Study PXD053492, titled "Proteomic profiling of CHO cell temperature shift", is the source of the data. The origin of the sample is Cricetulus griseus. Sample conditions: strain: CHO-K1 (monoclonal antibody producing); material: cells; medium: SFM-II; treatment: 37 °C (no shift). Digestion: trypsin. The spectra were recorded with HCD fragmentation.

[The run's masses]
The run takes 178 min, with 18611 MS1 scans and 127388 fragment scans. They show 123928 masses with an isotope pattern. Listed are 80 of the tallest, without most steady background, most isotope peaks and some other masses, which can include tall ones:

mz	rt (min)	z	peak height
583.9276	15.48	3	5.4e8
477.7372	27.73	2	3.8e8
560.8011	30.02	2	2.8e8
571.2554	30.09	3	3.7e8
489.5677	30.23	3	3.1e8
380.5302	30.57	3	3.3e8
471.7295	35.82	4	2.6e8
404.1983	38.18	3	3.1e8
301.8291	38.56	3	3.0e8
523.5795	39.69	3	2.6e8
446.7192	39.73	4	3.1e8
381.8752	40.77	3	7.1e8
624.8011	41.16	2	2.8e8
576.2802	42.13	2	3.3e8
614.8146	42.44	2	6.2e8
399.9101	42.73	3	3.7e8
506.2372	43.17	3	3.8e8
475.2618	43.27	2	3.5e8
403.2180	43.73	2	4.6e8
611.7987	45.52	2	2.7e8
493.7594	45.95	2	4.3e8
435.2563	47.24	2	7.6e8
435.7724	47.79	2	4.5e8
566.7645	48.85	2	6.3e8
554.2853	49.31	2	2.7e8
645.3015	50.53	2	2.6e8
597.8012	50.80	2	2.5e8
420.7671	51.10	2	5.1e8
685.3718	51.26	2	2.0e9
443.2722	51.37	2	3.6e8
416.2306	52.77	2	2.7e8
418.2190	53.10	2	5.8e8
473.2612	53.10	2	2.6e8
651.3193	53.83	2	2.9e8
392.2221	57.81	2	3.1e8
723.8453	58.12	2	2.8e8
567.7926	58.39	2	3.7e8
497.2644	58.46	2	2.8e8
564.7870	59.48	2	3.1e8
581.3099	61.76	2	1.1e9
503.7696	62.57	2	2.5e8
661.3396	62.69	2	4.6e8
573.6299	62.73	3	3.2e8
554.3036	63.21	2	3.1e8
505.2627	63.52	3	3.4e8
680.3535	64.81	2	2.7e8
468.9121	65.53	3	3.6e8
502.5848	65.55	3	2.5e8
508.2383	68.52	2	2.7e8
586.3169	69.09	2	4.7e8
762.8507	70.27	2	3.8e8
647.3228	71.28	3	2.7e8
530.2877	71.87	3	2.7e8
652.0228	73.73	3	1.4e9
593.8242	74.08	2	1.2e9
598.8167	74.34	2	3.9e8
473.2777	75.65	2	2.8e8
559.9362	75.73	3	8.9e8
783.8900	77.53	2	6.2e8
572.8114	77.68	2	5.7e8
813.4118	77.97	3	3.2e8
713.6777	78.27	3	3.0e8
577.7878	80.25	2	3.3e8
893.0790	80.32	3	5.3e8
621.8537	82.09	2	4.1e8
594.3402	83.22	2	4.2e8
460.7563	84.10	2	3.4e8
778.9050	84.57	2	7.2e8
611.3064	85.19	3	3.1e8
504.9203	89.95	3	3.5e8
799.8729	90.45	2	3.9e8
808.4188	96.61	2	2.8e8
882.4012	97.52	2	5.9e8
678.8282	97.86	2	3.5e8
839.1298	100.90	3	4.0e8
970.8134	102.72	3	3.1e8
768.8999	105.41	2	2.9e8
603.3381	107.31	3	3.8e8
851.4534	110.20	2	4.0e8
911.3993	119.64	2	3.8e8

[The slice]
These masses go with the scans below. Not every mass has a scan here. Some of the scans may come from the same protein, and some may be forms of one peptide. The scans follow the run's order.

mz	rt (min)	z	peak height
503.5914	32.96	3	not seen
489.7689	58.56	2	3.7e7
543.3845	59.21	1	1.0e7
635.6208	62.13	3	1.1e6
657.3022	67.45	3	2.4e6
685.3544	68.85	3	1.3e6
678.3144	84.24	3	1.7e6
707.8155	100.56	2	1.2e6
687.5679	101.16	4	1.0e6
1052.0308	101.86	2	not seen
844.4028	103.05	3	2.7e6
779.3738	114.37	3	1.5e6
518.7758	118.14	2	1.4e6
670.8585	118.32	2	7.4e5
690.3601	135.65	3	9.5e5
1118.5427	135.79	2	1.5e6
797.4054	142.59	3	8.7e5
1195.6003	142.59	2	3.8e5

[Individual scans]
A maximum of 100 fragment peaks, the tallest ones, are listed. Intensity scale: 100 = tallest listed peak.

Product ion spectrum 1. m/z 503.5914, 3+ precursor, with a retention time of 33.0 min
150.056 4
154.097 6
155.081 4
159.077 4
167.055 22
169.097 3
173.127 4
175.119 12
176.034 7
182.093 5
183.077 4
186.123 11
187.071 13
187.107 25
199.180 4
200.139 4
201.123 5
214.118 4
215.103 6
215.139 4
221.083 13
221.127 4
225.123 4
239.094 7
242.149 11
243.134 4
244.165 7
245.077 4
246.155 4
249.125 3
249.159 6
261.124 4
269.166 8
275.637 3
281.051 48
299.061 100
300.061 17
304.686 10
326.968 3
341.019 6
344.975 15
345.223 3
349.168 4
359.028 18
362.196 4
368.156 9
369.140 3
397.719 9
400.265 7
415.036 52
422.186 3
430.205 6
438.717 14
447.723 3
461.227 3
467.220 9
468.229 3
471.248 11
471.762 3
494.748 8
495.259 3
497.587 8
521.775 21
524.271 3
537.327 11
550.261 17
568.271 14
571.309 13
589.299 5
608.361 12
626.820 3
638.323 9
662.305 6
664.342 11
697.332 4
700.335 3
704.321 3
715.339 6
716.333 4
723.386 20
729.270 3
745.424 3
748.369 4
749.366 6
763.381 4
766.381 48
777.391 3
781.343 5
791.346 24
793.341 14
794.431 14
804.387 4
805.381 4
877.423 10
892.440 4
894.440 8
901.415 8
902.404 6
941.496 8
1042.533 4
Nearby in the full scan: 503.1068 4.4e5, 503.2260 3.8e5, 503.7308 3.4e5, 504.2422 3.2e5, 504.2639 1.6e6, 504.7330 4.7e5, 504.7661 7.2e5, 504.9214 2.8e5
Peaks accounted for: 244.17 = y2 +PK; 400.27 = y3 +R; 537.33 = y4 +H; 269.17 = y4^2; 608.36 = y5 +A; 304.69 = y5^2; 723.39 = y6 +D; 362.20 = y6^2; 794.43 = y7 +A; 397.72 = y7^2; 941.50 = y8 +F; 471.25 = y8^2; 1042.53 = y9 +T; 521.78 = y9^2; 571.31 = y10^2 +V; 626.82 = y11^2 +E(-h2o); 368.16 = b4; 467.22 = b5 +V; 568.27 = b6 +T; 715.34 = b7 +F; 901.42 = b9 +AD; 777.39 = y7-NH3; 182.09 = b2-H2O; 183.08 = b2-NH3; 550.26 = b6-H2O; 697.33 = b7-H2O; 497.59 = precursor-H2O^3
Call: QAGE(-h2o)VTFADAHRPK, probable, 85%

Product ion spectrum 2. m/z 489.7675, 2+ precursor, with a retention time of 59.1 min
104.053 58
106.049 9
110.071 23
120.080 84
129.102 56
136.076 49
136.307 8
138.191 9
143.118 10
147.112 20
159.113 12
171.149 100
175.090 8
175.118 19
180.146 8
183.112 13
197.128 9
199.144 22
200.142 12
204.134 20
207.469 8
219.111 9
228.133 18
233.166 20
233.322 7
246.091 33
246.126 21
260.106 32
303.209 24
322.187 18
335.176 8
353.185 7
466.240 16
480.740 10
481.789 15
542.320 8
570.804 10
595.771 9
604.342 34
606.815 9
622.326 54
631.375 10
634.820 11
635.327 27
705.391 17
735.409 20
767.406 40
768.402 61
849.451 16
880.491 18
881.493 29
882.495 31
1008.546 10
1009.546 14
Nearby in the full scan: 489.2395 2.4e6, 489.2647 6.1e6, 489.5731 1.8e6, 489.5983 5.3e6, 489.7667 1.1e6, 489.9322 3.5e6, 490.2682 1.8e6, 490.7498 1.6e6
Peaks accounted for: 147.11 = y1 +K; 303.21 = y2 +R; 622.33 = y5 +DGF; 735.41 = y6 +L; 129.10 = y1-H2O; 120.08 = F immonium
Call: KDLDGFRK, uncertain, 45%

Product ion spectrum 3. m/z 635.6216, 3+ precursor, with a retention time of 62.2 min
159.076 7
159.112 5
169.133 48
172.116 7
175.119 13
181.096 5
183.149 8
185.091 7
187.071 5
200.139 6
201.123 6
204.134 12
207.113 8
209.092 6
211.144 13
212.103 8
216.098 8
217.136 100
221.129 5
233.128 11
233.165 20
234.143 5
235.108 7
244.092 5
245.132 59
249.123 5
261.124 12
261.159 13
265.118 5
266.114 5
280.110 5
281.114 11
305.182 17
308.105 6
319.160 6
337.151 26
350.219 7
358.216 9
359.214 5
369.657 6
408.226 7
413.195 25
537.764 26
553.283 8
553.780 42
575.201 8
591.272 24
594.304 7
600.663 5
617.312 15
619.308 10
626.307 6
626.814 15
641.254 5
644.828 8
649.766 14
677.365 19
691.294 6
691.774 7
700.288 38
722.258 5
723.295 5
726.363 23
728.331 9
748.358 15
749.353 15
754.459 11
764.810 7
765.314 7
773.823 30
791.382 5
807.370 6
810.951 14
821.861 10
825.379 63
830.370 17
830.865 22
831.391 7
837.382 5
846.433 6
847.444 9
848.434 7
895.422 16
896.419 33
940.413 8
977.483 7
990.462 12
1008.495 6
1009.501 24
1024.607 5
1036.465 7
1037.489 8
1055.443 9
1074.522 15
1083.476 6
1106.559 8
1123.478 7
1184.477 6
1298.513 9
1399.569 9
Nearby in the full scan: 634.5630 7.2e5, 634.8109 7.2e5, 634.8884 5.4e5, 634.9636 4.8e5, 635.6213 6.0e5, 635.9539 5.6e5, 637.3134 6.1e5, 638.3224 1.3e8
Peaks accounted for: 305.18 = y3 +SAK; 591.27 = y6 +GND; 728.33 = y7 +H; 825.38 = y8 +P; 413.20 = y8^2; 940.41 = y9 +D; 1055.44 = y10 +D; 1184.48 = y11 +E; 1298.51 = y12 +N; 649.77 = y12^2; 1399.57 = y13 +T; 700.29 = y13^2; 773.82 = y14^2 +F; 830.37 = y15^2 +L; 245.13 = b2 +IM; 358.22 = b3 +L; 200.14 = y2-H2O; 201.12 = y2-NH3; 807.37 = y8-H2O; 641.25 = y12-NH3^2; 691.77 = y13-NH3^2; 764.81 = y14-H2O^2; 765.31 = y14-NH3^2; 217.14 = a2; 830.87 = y15^2 M+1
Call: IMLFTNEDDPHGNDSAK selected as M+1, secure, 99%

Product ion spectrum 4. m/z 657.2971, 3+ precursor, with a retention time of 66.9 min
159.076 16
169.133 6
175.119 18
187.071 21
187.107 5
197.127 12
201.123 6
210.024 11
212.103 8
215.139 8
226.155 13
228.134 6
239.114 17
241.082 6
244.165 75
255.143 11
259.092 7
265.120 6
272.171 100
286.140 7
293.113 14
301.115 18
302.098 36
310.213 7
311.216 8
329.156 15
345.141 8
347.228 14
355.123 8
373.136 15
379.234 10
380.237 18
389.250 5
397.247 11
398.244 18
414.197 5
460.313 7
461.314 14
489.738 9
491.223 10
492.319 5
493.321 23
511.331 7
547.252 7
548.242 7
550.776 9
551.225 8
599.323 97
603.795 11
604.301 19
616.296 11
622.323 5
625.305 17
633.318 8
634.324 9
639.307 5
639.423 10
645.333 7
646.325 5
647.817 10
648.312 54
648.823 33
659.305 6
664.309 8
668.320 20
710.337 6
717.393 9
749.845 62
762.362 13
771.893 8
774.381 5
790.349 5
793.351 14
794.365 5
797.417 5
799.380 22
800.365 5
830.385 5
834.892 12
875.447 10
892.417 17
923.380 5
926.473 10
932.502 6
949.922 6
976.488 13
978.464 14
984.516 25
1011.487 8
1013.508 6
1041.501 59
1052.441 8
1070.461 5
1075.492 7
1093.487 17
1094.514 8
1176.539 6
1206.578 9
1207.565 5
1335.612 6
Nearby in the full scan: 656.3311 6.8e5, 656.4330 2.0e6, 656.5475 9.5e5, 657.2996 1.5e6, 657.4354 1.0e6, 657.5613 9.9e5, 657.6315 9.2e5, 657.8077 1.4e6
Peaks accounted for: 175.12 = y1 +R; 551.23 = y4 +C(cam)SE; 664.31 = y5 +L; 793.35 = y6 +E; 978.46 = y8 +GK; 489.74 = y8^2; 1093.49 = y9 +D; 547.25 = y9^2; 1206.58 = y10 +L; 603.80 = y10^2; 1335.61 = y11 +E; 668.32 = y11^2; 749.85 = y12^2 +Y; 799.38 = y13^2 +V; 834.89 = y14^2 +A; 892.42 = y15^2 +D; 949.92 = y16^2 +D; 187.07 = b2 +AD; 302.10 = b3 +D; 373.14 = b4 +A; 710.34 = b13^2; 790.35 = b14^2 +C(cam); 1075.49 = y9-H2O; 659.31 = y11-H2O^2; 355.12 = b4-H2O; 159.08 = a2; 345.14 = a4; 286.14 = DAV internal
Call: ADDAVYELDGKELC(cam)SER, secure, 99%

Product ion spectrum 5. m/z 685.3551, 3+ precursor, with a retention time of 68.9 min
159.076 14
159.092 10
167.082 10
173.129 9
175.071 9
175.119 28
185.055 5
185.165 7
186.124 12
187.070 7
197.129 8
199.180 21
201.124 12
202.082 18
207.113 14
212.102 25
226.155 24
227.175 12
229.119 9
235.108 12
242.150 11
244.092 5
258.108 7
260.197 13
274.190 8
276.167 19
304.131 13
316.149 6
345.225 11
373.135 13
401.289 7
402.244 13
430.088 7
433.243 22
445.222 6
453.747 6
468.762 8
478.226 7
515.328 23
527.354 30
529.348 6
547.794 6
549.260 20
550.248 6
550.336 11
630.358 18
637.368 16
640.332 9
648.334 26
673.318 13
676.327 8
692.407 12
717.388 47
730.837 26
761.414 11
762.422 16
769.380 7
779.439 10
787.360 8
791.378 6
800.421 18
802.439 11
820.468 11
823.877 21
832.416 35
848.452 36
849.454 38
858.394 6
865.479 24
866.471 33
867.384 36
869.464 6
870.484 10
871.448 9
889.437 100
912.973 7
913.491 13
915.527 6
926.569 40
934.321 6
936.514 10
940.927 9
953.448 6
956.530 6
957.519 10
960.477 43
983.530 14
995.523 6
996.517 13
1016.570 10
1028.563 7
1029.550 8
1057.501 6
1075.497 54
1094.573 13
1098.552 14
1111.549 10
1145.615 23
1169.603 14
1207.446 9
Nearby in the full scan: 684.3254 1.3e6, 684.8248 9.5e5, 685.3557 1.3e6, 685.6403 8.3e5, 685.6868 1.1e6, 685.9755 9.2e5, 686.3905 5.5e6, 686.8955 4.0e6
Peaks accounted for: 175.12 = y1 +R; 274.19 = y2 +V; 402.24 = y3 +Q; 515.33 = y4 +L; 630.36 = y5 +D; 717.39 = y6 +S; 832.42 = y7 +D; 889.44 = y8 +G; 445.22 = y8^2; 960.48 = y9 +A; 1075.50 = y10 +D; 912.97 = y18^2; 159.08 = b2 +GT; 779.44 = b9; 866.47 = b10 +S; 1094.57 = b12 +LD; 547.79 = b12^2; 1057.50 = y10-H2O; 212.10 = b3-H2O; 762.42 = b9-NH3; 848.45 = b10-H2O; 849.45 = b10-NH3; 244.09 = DAG internal; 316.15 = SLD internal; 550.34 = PKPGGL internal
Call: GTAPKPGGLSLDAGDSDLQVR, secure, 99%

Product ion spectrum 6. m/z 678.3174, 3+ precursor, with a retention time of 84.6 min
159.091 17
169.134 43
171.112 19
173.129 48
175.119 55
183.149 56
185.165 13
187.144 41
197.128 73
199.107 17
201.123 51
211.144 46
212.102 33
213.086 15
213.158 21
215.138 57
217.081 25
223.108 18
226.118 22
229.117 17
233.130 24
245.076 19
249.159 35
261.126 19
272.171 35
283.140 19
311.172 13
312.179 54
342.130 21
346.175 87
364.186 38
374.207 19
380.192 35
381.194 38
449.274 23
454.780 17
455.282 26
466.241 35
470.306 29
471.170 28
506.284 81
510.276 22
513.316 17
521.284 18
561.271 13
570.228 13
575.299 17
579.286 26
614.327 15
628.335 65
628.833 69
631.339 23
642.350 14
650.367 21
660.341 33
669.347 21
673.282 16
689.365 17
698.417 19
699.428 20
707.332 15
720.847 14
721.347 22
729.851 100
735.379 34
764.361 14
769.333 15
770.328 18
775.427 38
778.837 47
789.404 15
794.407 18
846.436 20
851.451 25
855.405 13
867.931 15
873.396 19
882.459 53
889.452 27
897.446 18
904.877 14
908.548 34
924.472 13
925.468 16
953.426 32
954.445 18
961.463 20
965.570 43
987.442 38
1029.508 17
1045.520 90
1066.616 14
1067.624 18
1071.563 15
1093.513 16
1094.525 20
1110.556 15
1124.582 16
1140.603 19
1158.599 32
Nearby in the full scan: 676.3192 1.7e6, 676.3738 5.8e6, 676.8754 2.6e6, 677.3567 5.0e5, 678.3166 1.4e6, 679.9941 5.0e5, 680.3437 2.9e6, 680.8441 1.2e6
Peaks accounted for: 175.12 = y1 +R; 312.18 = y2 +H; 506.28 = y4 +PP; 673.28 = y5 +S(ph); 873.40 = y7 +SL; 987.44 = y8 +N; 778.84 = y13^2; 201.12 = b2 +IS; 364.19 = b3 +Y; 575.30 = y5-H3PO4; 769.33 = y6-NH3; 775.43 = y7-H3PO4; 729.85 = y13-H3PO4^2; 770.33 = y13-NH3^2; 867.93 = y15-H3PO4^2; 346.18 = b3-H2O; 173.13 = a2; 342.13 = PDE internal; 374.21 = YIP internal; 471.17 = PDEE internal
Call: ISYIPDEEVNSLS(ph)PPHR, secure, 99%

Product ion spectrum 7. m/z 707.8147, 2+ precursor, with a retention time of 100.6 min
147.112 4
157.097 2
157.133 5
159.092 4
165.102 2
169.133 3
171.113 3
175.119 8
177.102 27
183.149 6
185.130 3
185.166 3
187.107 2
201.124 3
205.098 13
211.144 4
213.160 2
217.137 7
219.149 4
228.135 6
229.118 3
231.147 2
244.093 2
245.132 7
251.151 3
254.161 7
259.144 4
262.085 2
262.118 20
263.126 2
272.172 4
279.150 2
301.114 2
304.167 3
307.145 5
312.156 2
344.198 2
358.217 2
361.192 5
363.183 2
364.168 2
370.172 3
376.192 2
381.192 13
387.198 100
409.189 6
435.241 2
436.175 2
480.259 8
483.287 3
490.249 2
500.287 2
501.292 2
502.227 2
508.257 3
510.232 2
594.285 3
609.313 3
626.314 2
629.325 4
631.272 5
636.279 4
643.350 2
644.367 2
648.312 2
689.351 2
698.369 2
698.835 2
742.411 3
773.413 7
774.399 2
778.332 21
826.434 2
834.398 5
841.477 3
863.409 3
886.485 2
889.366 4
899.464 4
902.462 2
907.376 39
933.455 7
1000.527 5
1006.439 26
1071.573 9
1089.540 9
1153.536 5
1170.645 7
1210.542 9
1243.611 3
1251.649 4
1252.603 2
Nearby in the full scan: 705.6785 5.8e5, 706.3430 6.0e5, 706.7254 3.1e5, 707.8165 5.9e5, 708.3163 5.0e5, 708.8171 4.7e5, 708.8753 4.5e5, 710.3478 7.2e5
Peaks accounted for: 387.20 = y3 +PRD; 502.23 = y4 +D; 631.27 = y5 +E; 778.33 = y6 +F; 907.38 = y7 +E; 1006.44 = y8 +V; 1153.54 = y9 +F; 1210.54 = y10 +G; 205.10 = b2 +GF; 262.12 = b3 +G; 409.19 = b4 +F; 508.26 = b5 +V; 370.17 = y3-NH3; 889.37 = y7-H2O; 490.25 = b5-H2O; 177.10 = a2; 381.19 = a4; 480.26 = a5; 201.12 = VE-CO internal; 229.12 = VE internal; 254.16 = PR internal; 304.17 = GFV internal
Call: GFGFVEFEDPRD, secure, 99%

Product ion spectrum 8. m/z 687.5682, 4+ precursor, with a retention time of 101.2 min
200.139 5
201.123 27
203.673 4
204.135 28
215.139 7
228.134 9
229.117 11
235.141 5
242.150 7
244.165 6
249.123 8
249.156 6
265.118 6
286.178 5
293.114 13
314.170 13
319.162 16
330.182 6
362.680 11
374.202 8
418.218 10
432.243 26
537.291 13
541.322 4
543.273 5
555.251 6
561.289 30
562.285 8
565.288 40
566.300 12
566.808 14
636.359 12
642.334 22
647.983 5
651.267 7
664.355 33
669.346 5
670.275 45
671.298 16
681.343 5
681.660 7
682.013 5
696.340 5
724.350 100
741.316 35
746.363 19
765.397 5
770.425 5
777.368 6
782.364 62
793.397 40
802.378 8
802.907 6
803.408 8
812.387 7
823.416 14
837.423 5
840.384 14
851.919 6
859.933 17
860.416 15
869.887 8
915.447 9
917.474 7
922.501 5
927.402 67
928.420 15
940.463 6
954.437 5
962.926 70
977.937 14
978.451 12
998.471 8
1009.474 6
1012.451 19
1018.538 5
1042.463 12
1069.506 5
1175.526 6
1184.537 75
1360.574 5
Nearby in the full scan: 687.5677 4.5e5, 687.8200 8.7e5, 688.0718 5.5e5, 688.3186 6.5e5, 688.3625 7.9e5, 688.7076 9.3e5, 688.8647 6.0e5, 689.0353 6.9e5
Peaks accounted for: 204.14 = y2 +GK; 319.16 = y3 +D; 432.24 = y4 +L; 561.29 = y5 +E; 724.35 = y6 +Y; 362.68 = y6^2; 823.42 = y7 +V; 1009.47 = y9 +DA; 782.36 = y14^2; 977.94 = y17^2 +FED; 1042.46 = y18^2 +E; 418.22 = b4; 565.29 = b5 +F; 664.36 = b6 +V; 793.40 = b7 +E; 940.46 = b8 +F; 1069.51 = b9 +E; 1184.54 = b10 +D; 812.39 = b14^2; 869.89 = b15^2 +D; 927.40 = b16^2 +D; 962.93 = b17^2 +A; 1012.45 = b18^2 +V; 543.27 = y5-H2O; 537.29 = a5; 636.36 = a6; 201.12 = VE-CO internal; 229.12 = VE internal; 265.12 = YE-CO internal; 293.11 = YE internal; 555.25 = PRDAD internal; 670.28 = PRDADD internal
Call: RGFGFVEFEDPRDADDAVYELDGK, secure, 99%

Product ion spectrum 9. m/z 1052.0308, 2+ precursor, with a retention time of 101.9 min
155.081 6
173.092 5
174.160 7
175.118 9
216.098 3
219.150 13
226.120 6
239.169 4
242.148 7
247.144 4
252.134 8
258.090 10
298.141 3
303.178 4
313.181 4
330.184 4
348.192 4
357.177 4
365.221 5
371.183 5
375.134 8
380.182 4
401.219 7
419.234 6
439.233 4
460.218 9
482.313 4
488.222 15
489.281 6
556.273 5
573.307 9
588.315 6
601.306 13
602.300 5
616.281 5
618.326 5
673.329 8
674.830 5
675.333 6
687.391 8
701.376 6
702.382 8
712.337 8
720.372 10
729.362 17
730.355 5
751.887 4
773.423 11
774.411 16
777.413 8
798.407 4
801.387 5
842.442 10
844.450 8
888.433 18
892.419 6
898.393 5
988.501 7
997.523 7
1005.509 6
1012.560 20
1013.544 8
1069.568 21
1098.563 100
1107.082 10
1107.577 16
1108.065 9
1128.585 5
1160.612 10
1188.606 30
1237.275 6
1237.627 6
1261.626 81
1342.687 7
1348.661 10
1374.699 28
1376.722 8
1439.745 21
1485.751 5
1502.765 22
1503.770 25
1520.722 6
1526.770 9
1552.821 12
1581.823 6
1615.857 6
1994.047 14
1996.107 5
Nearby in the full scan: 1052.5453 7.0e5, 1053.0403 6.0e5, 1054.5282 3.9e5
Peaks accounted for: 175.12 = y1 +R; 303.18 = y2 +Q; 602.30 = y5 +NAN; 673.33 = y6 +A; 801.39 = y7 +Q; 888.43 = y8 +S; 1098.56 = y10 +PI; 1261.63 = y11 +Y; 1374.70 = y12 +I; 1502.77 = y13 +Q; 751.89 = y13^2; 1615.86 = y14 +L; 488.22 = b5; 601.31 = b6 +L; 729.36 = b7 +Q; 842.44 = b8 +I; 1005.51 = b9 +Y; 1485.75 = y13-NH3; 712.34 = b7-NH3; 460.22 = a5; 573.31 = a6; 375.13 = GMDA internal; 1503.77 = y13 M+1
Call: IGMDALQIYPISQANANQR, secure, 99%

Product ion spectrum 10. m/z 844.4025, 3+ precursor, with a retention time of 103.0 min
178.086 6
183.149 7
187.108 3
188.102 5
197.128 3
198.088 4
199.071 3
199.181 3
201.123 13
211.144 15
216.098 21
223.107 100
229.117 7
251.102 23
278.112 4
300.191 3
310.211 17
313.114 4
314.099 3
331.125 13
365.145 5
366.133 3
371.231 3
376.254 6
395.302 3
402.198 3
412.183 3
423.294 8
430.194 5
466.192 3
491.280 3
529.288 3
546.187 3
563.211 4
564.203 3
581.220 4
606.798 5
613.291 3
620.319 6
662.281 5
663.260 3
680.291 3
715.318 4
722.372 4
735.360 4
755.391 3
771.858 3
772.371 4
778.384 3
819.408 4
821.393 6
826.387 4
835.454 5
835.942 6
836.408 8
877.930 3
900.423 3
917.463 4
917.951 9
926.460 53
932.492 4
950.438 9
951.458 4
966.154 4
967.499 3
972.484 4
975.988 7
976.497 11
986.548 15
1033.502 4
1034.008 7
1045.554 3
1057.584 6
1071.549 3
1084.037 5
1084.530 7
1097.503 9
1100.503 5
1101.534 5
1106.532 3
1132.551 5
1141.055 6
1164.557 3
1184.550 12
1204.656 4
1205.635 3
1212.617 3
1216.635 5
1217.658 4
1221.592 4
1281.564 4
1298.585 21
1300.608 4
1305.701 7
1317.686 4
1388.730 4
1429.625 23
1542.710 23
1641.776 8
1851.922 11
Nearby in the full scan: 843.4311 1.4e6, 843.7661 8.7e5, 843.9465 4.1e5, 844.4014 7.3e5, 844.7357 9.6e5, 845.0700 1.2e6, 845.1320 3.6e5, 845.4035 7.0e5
Peaks accounted for: 376.25 = y3 +TKK; 491.28 = y4 +D; 620.32 = y5 +E; 735.36 = y6 +D; 836.41 = y7 +T; 950.44 = y8 +N; 1097.50 = y9 +F; 1184.55 = y10 +S; 1298.59 = y11 +N; 1429.63 = y12 +M; 715.32 = y12^2; 1542.71 = y13 +L; 771.86 = y13^2; 1641.78 = y14 +V; 821.39 = y14^2; 877.93 = y15^2 +L; 1851.92 = y16 +P; 926.46 = y16^2; 975.99 = y17^2 +V; 1033.50 = y18^2 +D; 1084.04 = y19^2 +T; 1141.06 = y20^2 +N; 251.10 = b2 +SY; 365.15 = b3 +N; 466.19 = b4 +T; 581.22 = b5 +D; 680.29 = b6 +V; 1281.56 = y11-NH3; 917.46 = y16-H2O^2; 917.95 = y16-NH3^2; 1132.55 = y20-NH3^2; 563.21 = b5-H2O; 564.20 = b5-NH3; 662.28 = b6-H2O; 663.26 = b6-NH3; 223.11 = a2; 183.15 = PL-CO internal; 188.10 = NT-CO internal; 197.13 = VP internal; 198.09 = NT-H2O internal; 211.14 = PL internal; 216.10 = NT internal; 278.11 = YN internal; 310.21 = VPL internal; 313.11 = NTD-H2O internal; 331.13 = NTD internal; 423.29 = PLVL internal; 430.19 = NTDV internal; 976.50 = y17^2 M+1; 1034.01 = y18^2 M+1; 1084.53 = y19^2 M+1
Call: SYNTDVPLVLMNSFNTDEDTKK, secure, 99%

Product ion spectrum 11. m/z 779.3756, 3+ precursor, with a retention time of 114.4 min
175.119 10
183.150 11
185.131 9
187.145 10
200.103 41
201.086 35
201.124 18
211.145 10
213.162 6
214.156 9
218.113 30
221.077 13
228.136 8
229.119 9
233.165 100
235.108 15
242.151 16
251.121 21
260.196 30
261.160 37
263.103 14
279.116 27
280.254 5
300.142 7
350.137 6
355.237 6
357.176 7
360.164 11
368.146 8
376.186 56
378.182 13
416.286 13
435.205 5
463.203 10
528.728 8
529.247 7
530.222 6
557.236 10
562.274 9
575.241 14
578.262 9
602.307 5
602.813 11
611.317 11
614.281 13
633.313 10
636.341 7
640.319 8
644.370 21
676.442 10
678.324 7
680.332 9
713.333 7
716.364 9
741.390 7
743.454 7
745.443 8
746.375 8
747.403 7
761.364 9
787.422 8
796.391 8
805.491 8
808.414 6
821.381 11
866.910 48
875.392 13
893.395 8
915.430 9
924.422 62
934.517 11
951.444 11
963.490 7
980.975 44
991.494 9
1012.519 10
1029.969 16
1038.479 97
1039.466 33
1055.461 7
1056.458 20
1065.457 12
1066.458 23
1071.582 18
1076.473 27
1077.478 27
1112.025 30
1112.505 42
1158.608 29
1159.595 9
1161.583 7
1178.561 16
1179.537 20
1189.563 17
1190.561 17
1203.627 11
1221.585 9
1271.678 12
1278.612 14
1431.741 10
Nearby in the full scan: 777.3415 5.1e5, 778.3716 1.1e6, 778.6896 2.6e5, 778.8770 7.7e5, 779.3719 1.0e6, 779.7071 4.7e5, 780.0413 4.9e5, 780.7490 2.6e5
Peaks accounted for: 260.20 = y2 +LK; 416.29 = y4 +GV; 676.44 = y6 +FL; 805.49 = y7 +E; 934.52 = y8 +E; 1071.58 = y9 +H; 1158.61 = y10 +S; 1271.68 = y11 +L; 1431.74 = y12 +C(cam); 716.36 = y12^2; 866.91 = y15^2 +GDE; 924.42 = y16^2 +D; 980.98 = y17^2 +L; 1038.48 = y18^2 +D; 1112.03 = y19^2 +F; 261.16 = b2 +IF; 376.19 = b3 +D; 915.43 = y16-H2O^2; 1029.97 = b18-H2O^2; 233.17 = a2
Call: IFDLDGDEC(cam)LSHEEFLGVLK, secure, 99%

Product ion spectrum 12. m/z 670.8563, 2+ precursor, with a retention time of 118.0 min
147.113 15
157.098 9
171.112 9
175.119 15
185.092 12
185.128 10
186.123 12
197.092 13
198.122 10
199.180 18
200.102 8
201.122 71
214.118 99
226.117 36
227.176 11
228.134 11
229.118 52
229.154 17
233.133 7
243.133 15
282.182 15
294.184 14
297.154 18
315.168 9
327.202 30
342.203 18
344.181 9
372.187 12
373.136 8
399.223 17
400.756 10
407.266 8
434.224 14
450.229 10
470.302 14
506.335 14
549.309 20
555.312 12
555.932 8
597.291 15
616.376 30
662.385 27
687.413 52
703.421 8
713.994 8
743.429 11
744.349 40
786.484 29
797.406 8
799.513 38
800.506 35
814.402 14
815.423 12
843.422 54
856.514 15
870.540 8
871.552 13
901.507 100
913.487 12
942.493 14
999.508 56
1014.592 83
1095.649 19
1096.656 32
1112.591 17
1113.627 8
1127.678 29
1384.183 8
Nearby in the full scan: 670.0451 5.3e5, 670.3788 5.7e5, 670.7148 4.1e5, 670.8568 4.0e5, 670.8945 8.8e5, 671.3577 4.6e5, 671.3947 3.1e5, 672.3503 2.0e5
Peaks accounted for: 147.11 = y1 +K; 434.22 = y4 +GTE; 597.29 = y5 +Y; 744.35 = y6 +F; 843.42 = y7 +V; 942.49 = y8 +V; 999.51 = y9 +G; 1112.59 = y10 +L; 229.12 = b2 +DL; 342.20 = b3 +L; 399.22 = b4 +G; 201.12 = a2
Call: DLLGVVFYGTEK, secure, 99%

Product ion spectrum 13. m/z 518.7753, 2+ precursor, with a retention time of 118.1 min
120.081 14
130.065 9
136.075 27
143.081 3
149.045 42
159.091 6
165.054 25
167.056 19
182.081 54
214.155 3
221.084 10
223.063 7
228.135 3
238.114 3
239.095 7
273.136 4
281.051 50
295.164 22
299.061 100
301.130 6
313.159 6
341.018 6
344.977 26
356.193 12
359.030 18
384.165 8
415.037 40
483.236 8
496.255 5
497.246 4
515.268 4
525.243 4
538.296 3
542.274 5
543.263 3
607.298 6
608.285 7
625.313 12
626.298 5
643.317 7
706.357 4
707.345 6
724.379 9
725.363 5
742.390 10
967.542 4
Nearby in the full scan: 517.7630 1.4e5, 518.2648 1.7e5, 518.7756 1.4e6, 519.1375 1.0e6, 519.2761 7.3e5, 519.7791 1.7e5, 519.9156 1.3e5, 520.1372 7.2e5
Peaks accounted for: none
Call: no reliable match

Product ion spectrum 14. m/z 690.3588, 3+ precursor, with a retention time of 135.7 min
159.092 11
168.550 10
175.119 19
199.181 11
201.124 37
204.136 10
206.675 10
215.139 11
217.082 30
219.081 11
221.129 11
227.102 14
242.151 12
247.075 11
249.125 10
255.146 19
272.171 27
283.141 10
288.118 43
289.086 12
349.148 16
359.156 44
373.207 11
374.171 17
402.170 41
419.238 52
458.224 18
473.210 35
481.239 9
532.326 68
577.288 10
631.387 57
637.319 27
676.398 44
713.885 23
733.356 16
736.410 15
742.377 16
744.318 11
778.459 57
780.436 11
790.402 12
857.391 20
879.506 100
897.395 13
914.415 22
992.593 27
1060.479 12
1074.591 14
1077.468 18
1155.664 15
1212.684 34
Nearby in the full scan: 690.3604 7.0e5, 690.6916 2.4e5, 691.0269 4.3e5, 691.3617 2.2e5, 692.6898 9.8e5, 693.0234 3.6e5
Peaks accounted for: 175.12 = y1 +R; 272.17 = y2 +P; 419.24 = y3 +F; 532.33 = y4 +L; 631.39 = y5 +V; 778.46 = y6 +F; 879.51 = y7 +T; 992.59 = y8 +I; 1155.66 = y9 +Y; 1212.68 = y10 +G; 217.08 = b2 +TD; 288.12 = b3 +A; 359.16 = b4 +A; 458.22 = b5 +V; 744.32 = b8 +GDN; 857.39 = b9 +I; 914.42 = b10 +G; 1077.47 = b11 +Y; 255.15 = y2-NH3; 897.40 = b10-NH3; 1060.48 = b11-NH3; 215.14 = IT internal; 221.13 = TF-CO internal; 242.15 = AAV internal; 249.13 = TF internal
Call: TDAAVGDNIGYITFVLFPR, secure, 99%

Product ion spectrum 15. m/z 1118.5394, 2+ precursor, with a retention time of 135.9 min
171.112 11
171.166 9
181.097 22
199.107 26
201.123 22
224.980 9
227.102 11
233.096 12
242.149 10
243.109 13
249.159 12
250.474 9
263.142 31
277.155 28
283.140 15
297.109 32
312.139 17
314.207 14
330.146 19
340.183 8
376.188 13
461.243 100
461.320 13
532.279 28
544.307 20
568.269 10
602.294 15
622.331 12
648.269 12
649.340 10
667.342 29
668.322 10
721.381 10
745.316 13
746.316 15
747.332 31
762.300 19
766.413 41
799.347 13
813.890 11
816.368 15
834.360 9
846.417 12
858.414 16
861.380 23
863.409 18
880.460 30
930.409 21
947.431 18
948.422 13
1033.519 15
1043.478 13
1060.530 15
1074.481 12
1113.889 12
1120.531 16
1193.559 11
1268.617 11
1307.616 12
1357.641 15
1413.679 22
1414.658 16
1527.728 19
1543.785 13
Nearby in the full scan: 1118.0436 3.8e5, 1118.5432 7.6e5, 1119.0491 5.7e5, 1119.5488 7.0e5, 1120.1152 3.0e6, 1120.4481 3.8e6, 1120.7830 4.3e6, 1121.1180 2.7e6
Peaks accounted for: 297.11 = y2 +YD; 263.14 = b2 +VY; 667.34 = b6; 766.41 = b7 +V; 880.46 = b8 +N; 1413.68 = b13; 1527.73 = b14 +N; 649.34 = b6-H2O
Call: VYGSFLVNPESGYNVSLLYD, probable, 85%

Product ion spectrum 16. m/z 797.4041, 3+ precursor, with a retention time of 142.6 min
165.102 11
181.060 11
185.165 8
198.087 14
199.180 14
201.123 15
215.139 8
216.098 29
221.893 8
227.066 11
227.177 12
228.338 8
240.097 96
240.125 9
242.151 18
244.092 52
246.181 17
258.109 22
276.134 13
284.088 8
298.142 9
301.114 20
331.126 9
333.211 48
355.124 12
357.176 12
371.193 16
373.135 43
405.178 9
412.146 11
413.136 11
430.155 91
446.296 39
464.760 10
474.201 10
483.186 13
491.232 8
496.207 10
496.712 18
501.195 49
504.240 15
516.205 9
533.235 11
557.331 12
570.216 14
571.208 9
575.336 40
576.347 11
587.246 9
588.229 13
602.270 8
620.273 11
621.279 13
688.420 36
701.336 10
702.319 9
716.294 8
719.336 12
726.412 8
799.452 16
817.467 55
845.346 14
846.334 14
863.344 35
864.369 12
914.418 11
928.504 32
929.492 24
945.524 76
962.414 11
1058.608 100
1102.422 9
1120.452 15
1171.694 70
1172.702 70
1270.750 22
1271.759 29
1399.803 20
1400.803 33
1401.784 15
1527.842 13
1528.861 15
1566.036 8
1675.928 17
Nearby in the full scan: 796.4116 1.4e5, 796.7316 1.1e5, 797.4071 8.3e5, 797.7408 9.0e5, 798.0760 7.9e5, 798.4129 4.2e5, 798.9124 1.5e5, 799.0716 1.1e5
Peaks accounted for: 246.18 = y2 +VK; 333.21 = y3 +S; 446.30 = y4 +L; 575.34 = y5 +E; 688.42 = y6 +L; 817.47 = y7 +E; 945.52 = y8 +Q; 1058.61 = y9 +L; 1171.69 = y10 +I; 1270.75 = y11 +V; 1399.80 = y12 +E; 1527.84 = y13 +Q; 258.11 = b2 +(ac)-SQ; 373.14 = b3 +D; 430.16 = b4 +G; 501.20 = b5 +A; 588.23 = b6 +S; 716.29 = b7 +Q; 863.34 = b8 +F; 1120.45 = b10 +QE; 215.14 = y4-NH3^2; 557.33 = y5-H2O; 799.45 = y7-H2O; 928.50 = y8-NH3; 464.76 = y8-NH3^2; 240.10 = b2-H2O; 355.12 = b3-H2O; 412.15 = b4-H2O; 413.14 = b4-NH3; 483.19 = b5-H2O; 570.22 = b6-H2O; 571.21 = b6-NH3; 845.35 = b8-H2O; 846.33 = b8-NH3; 198.09 = SQ-H2O internal; 199.18 = IL-CO internal; 201.12 = LS internal; 216.10 = SQ internal; 227.18 = IL internal; 242.15 = LQ internal; 244.09 = QD internal; 276.13 = QF internal; 301.11 = QDG internal; 331.13 = DGAS internal; 357.18 = QEV internal; 371.19 = LQE internal; 405.18 = FQE internal; 533.24 = QFQE internal; 1172.70 = y10 M+1; 1271.76 = y11 M+1; 1400.80 = y12 M+1
Call: (ac)-SQDGASQFQEVILQELELSVK, secure, 99%

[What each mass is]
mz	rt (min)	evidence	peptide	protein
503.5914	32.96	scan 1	QAGE(-h2o)VTFADAHRPK	Srsf5
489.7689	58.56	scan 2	KDLDGFRK (only a guess)	UGP2, if the peptide is right
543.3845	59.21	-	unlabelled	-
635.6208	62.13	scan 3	IMLFTNEDDPHGNDSAK selected as M+1	Xrcc6
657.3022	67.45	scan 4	ADDAVYELDGKELC(cam)SER	Srsf5
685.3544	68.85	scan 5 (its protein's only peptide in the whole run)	GTAPKPGGLSLDAGDSDLQVR	Chst14 (rests on one peptide)
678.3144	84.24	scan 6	ISYIPDEEVNSLS(ph)PPHR	Igf2bp2
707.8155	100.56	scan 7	GFGFVEFEDPRD	Srsf5
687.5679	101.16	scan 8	RGFGFVEFEDPRDADDAVYELDGK	Srsf5
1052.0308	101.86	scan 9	IGMDALQIYPISQANANQR	Dhx38
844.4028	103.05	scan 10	SYNTDVPLVLMNSFNTDEDTKK	UGP2
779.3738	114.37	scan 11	IFDLDGDEC(cam)LSHEEFLGVLK	Micu2
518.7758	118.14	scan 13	unlabelled	-
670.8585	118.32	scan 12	DLLGVVFYGTEK	Xrcc6
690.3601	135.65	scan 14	TDAAVGDNIGYITFVLFPR	Arpc2
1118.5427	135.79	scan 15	VYGSFLVNPESGYNVSLLYD	Arpc2
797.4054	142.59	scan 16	(ac)-SQDGASQFQEVILQELELSVK	UGP2
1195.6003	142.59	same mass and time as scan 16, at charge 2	(ac)-SQDGASQFQEVILQELELSVK	UGP2

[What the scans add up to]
- Scans 1, 4, 7 and 8: 4 peptides of Serine/arginine-rich splicing factor 5 (Srsf5, A0A9J7G145). These scans cover residues 37-66 and 130-143 of its 270 residues.
- Scans 3 and 12: 2 peptides of X-ray repair cross-complementing protein 6 (Xrcc6, A0A9J7FI19). These scans cover residues 79-90 and 164-180 of its 608 residues.
- Scans 10 and 16: 2 peptides of UTP--glucose-1-phosphate uridylyltransferase (UGP2, O35156). These scans cover residues 13-33 and 152-173 of its 508 residues. Scan 2 may belong here too.
- Scans 14 and 15: 2 peptides of Arp2/3 complex 34 kDa subunit (Arpc2, A0A8C2MSM0). These scans cover residues 79-98 and 212-230 of its 302 residues.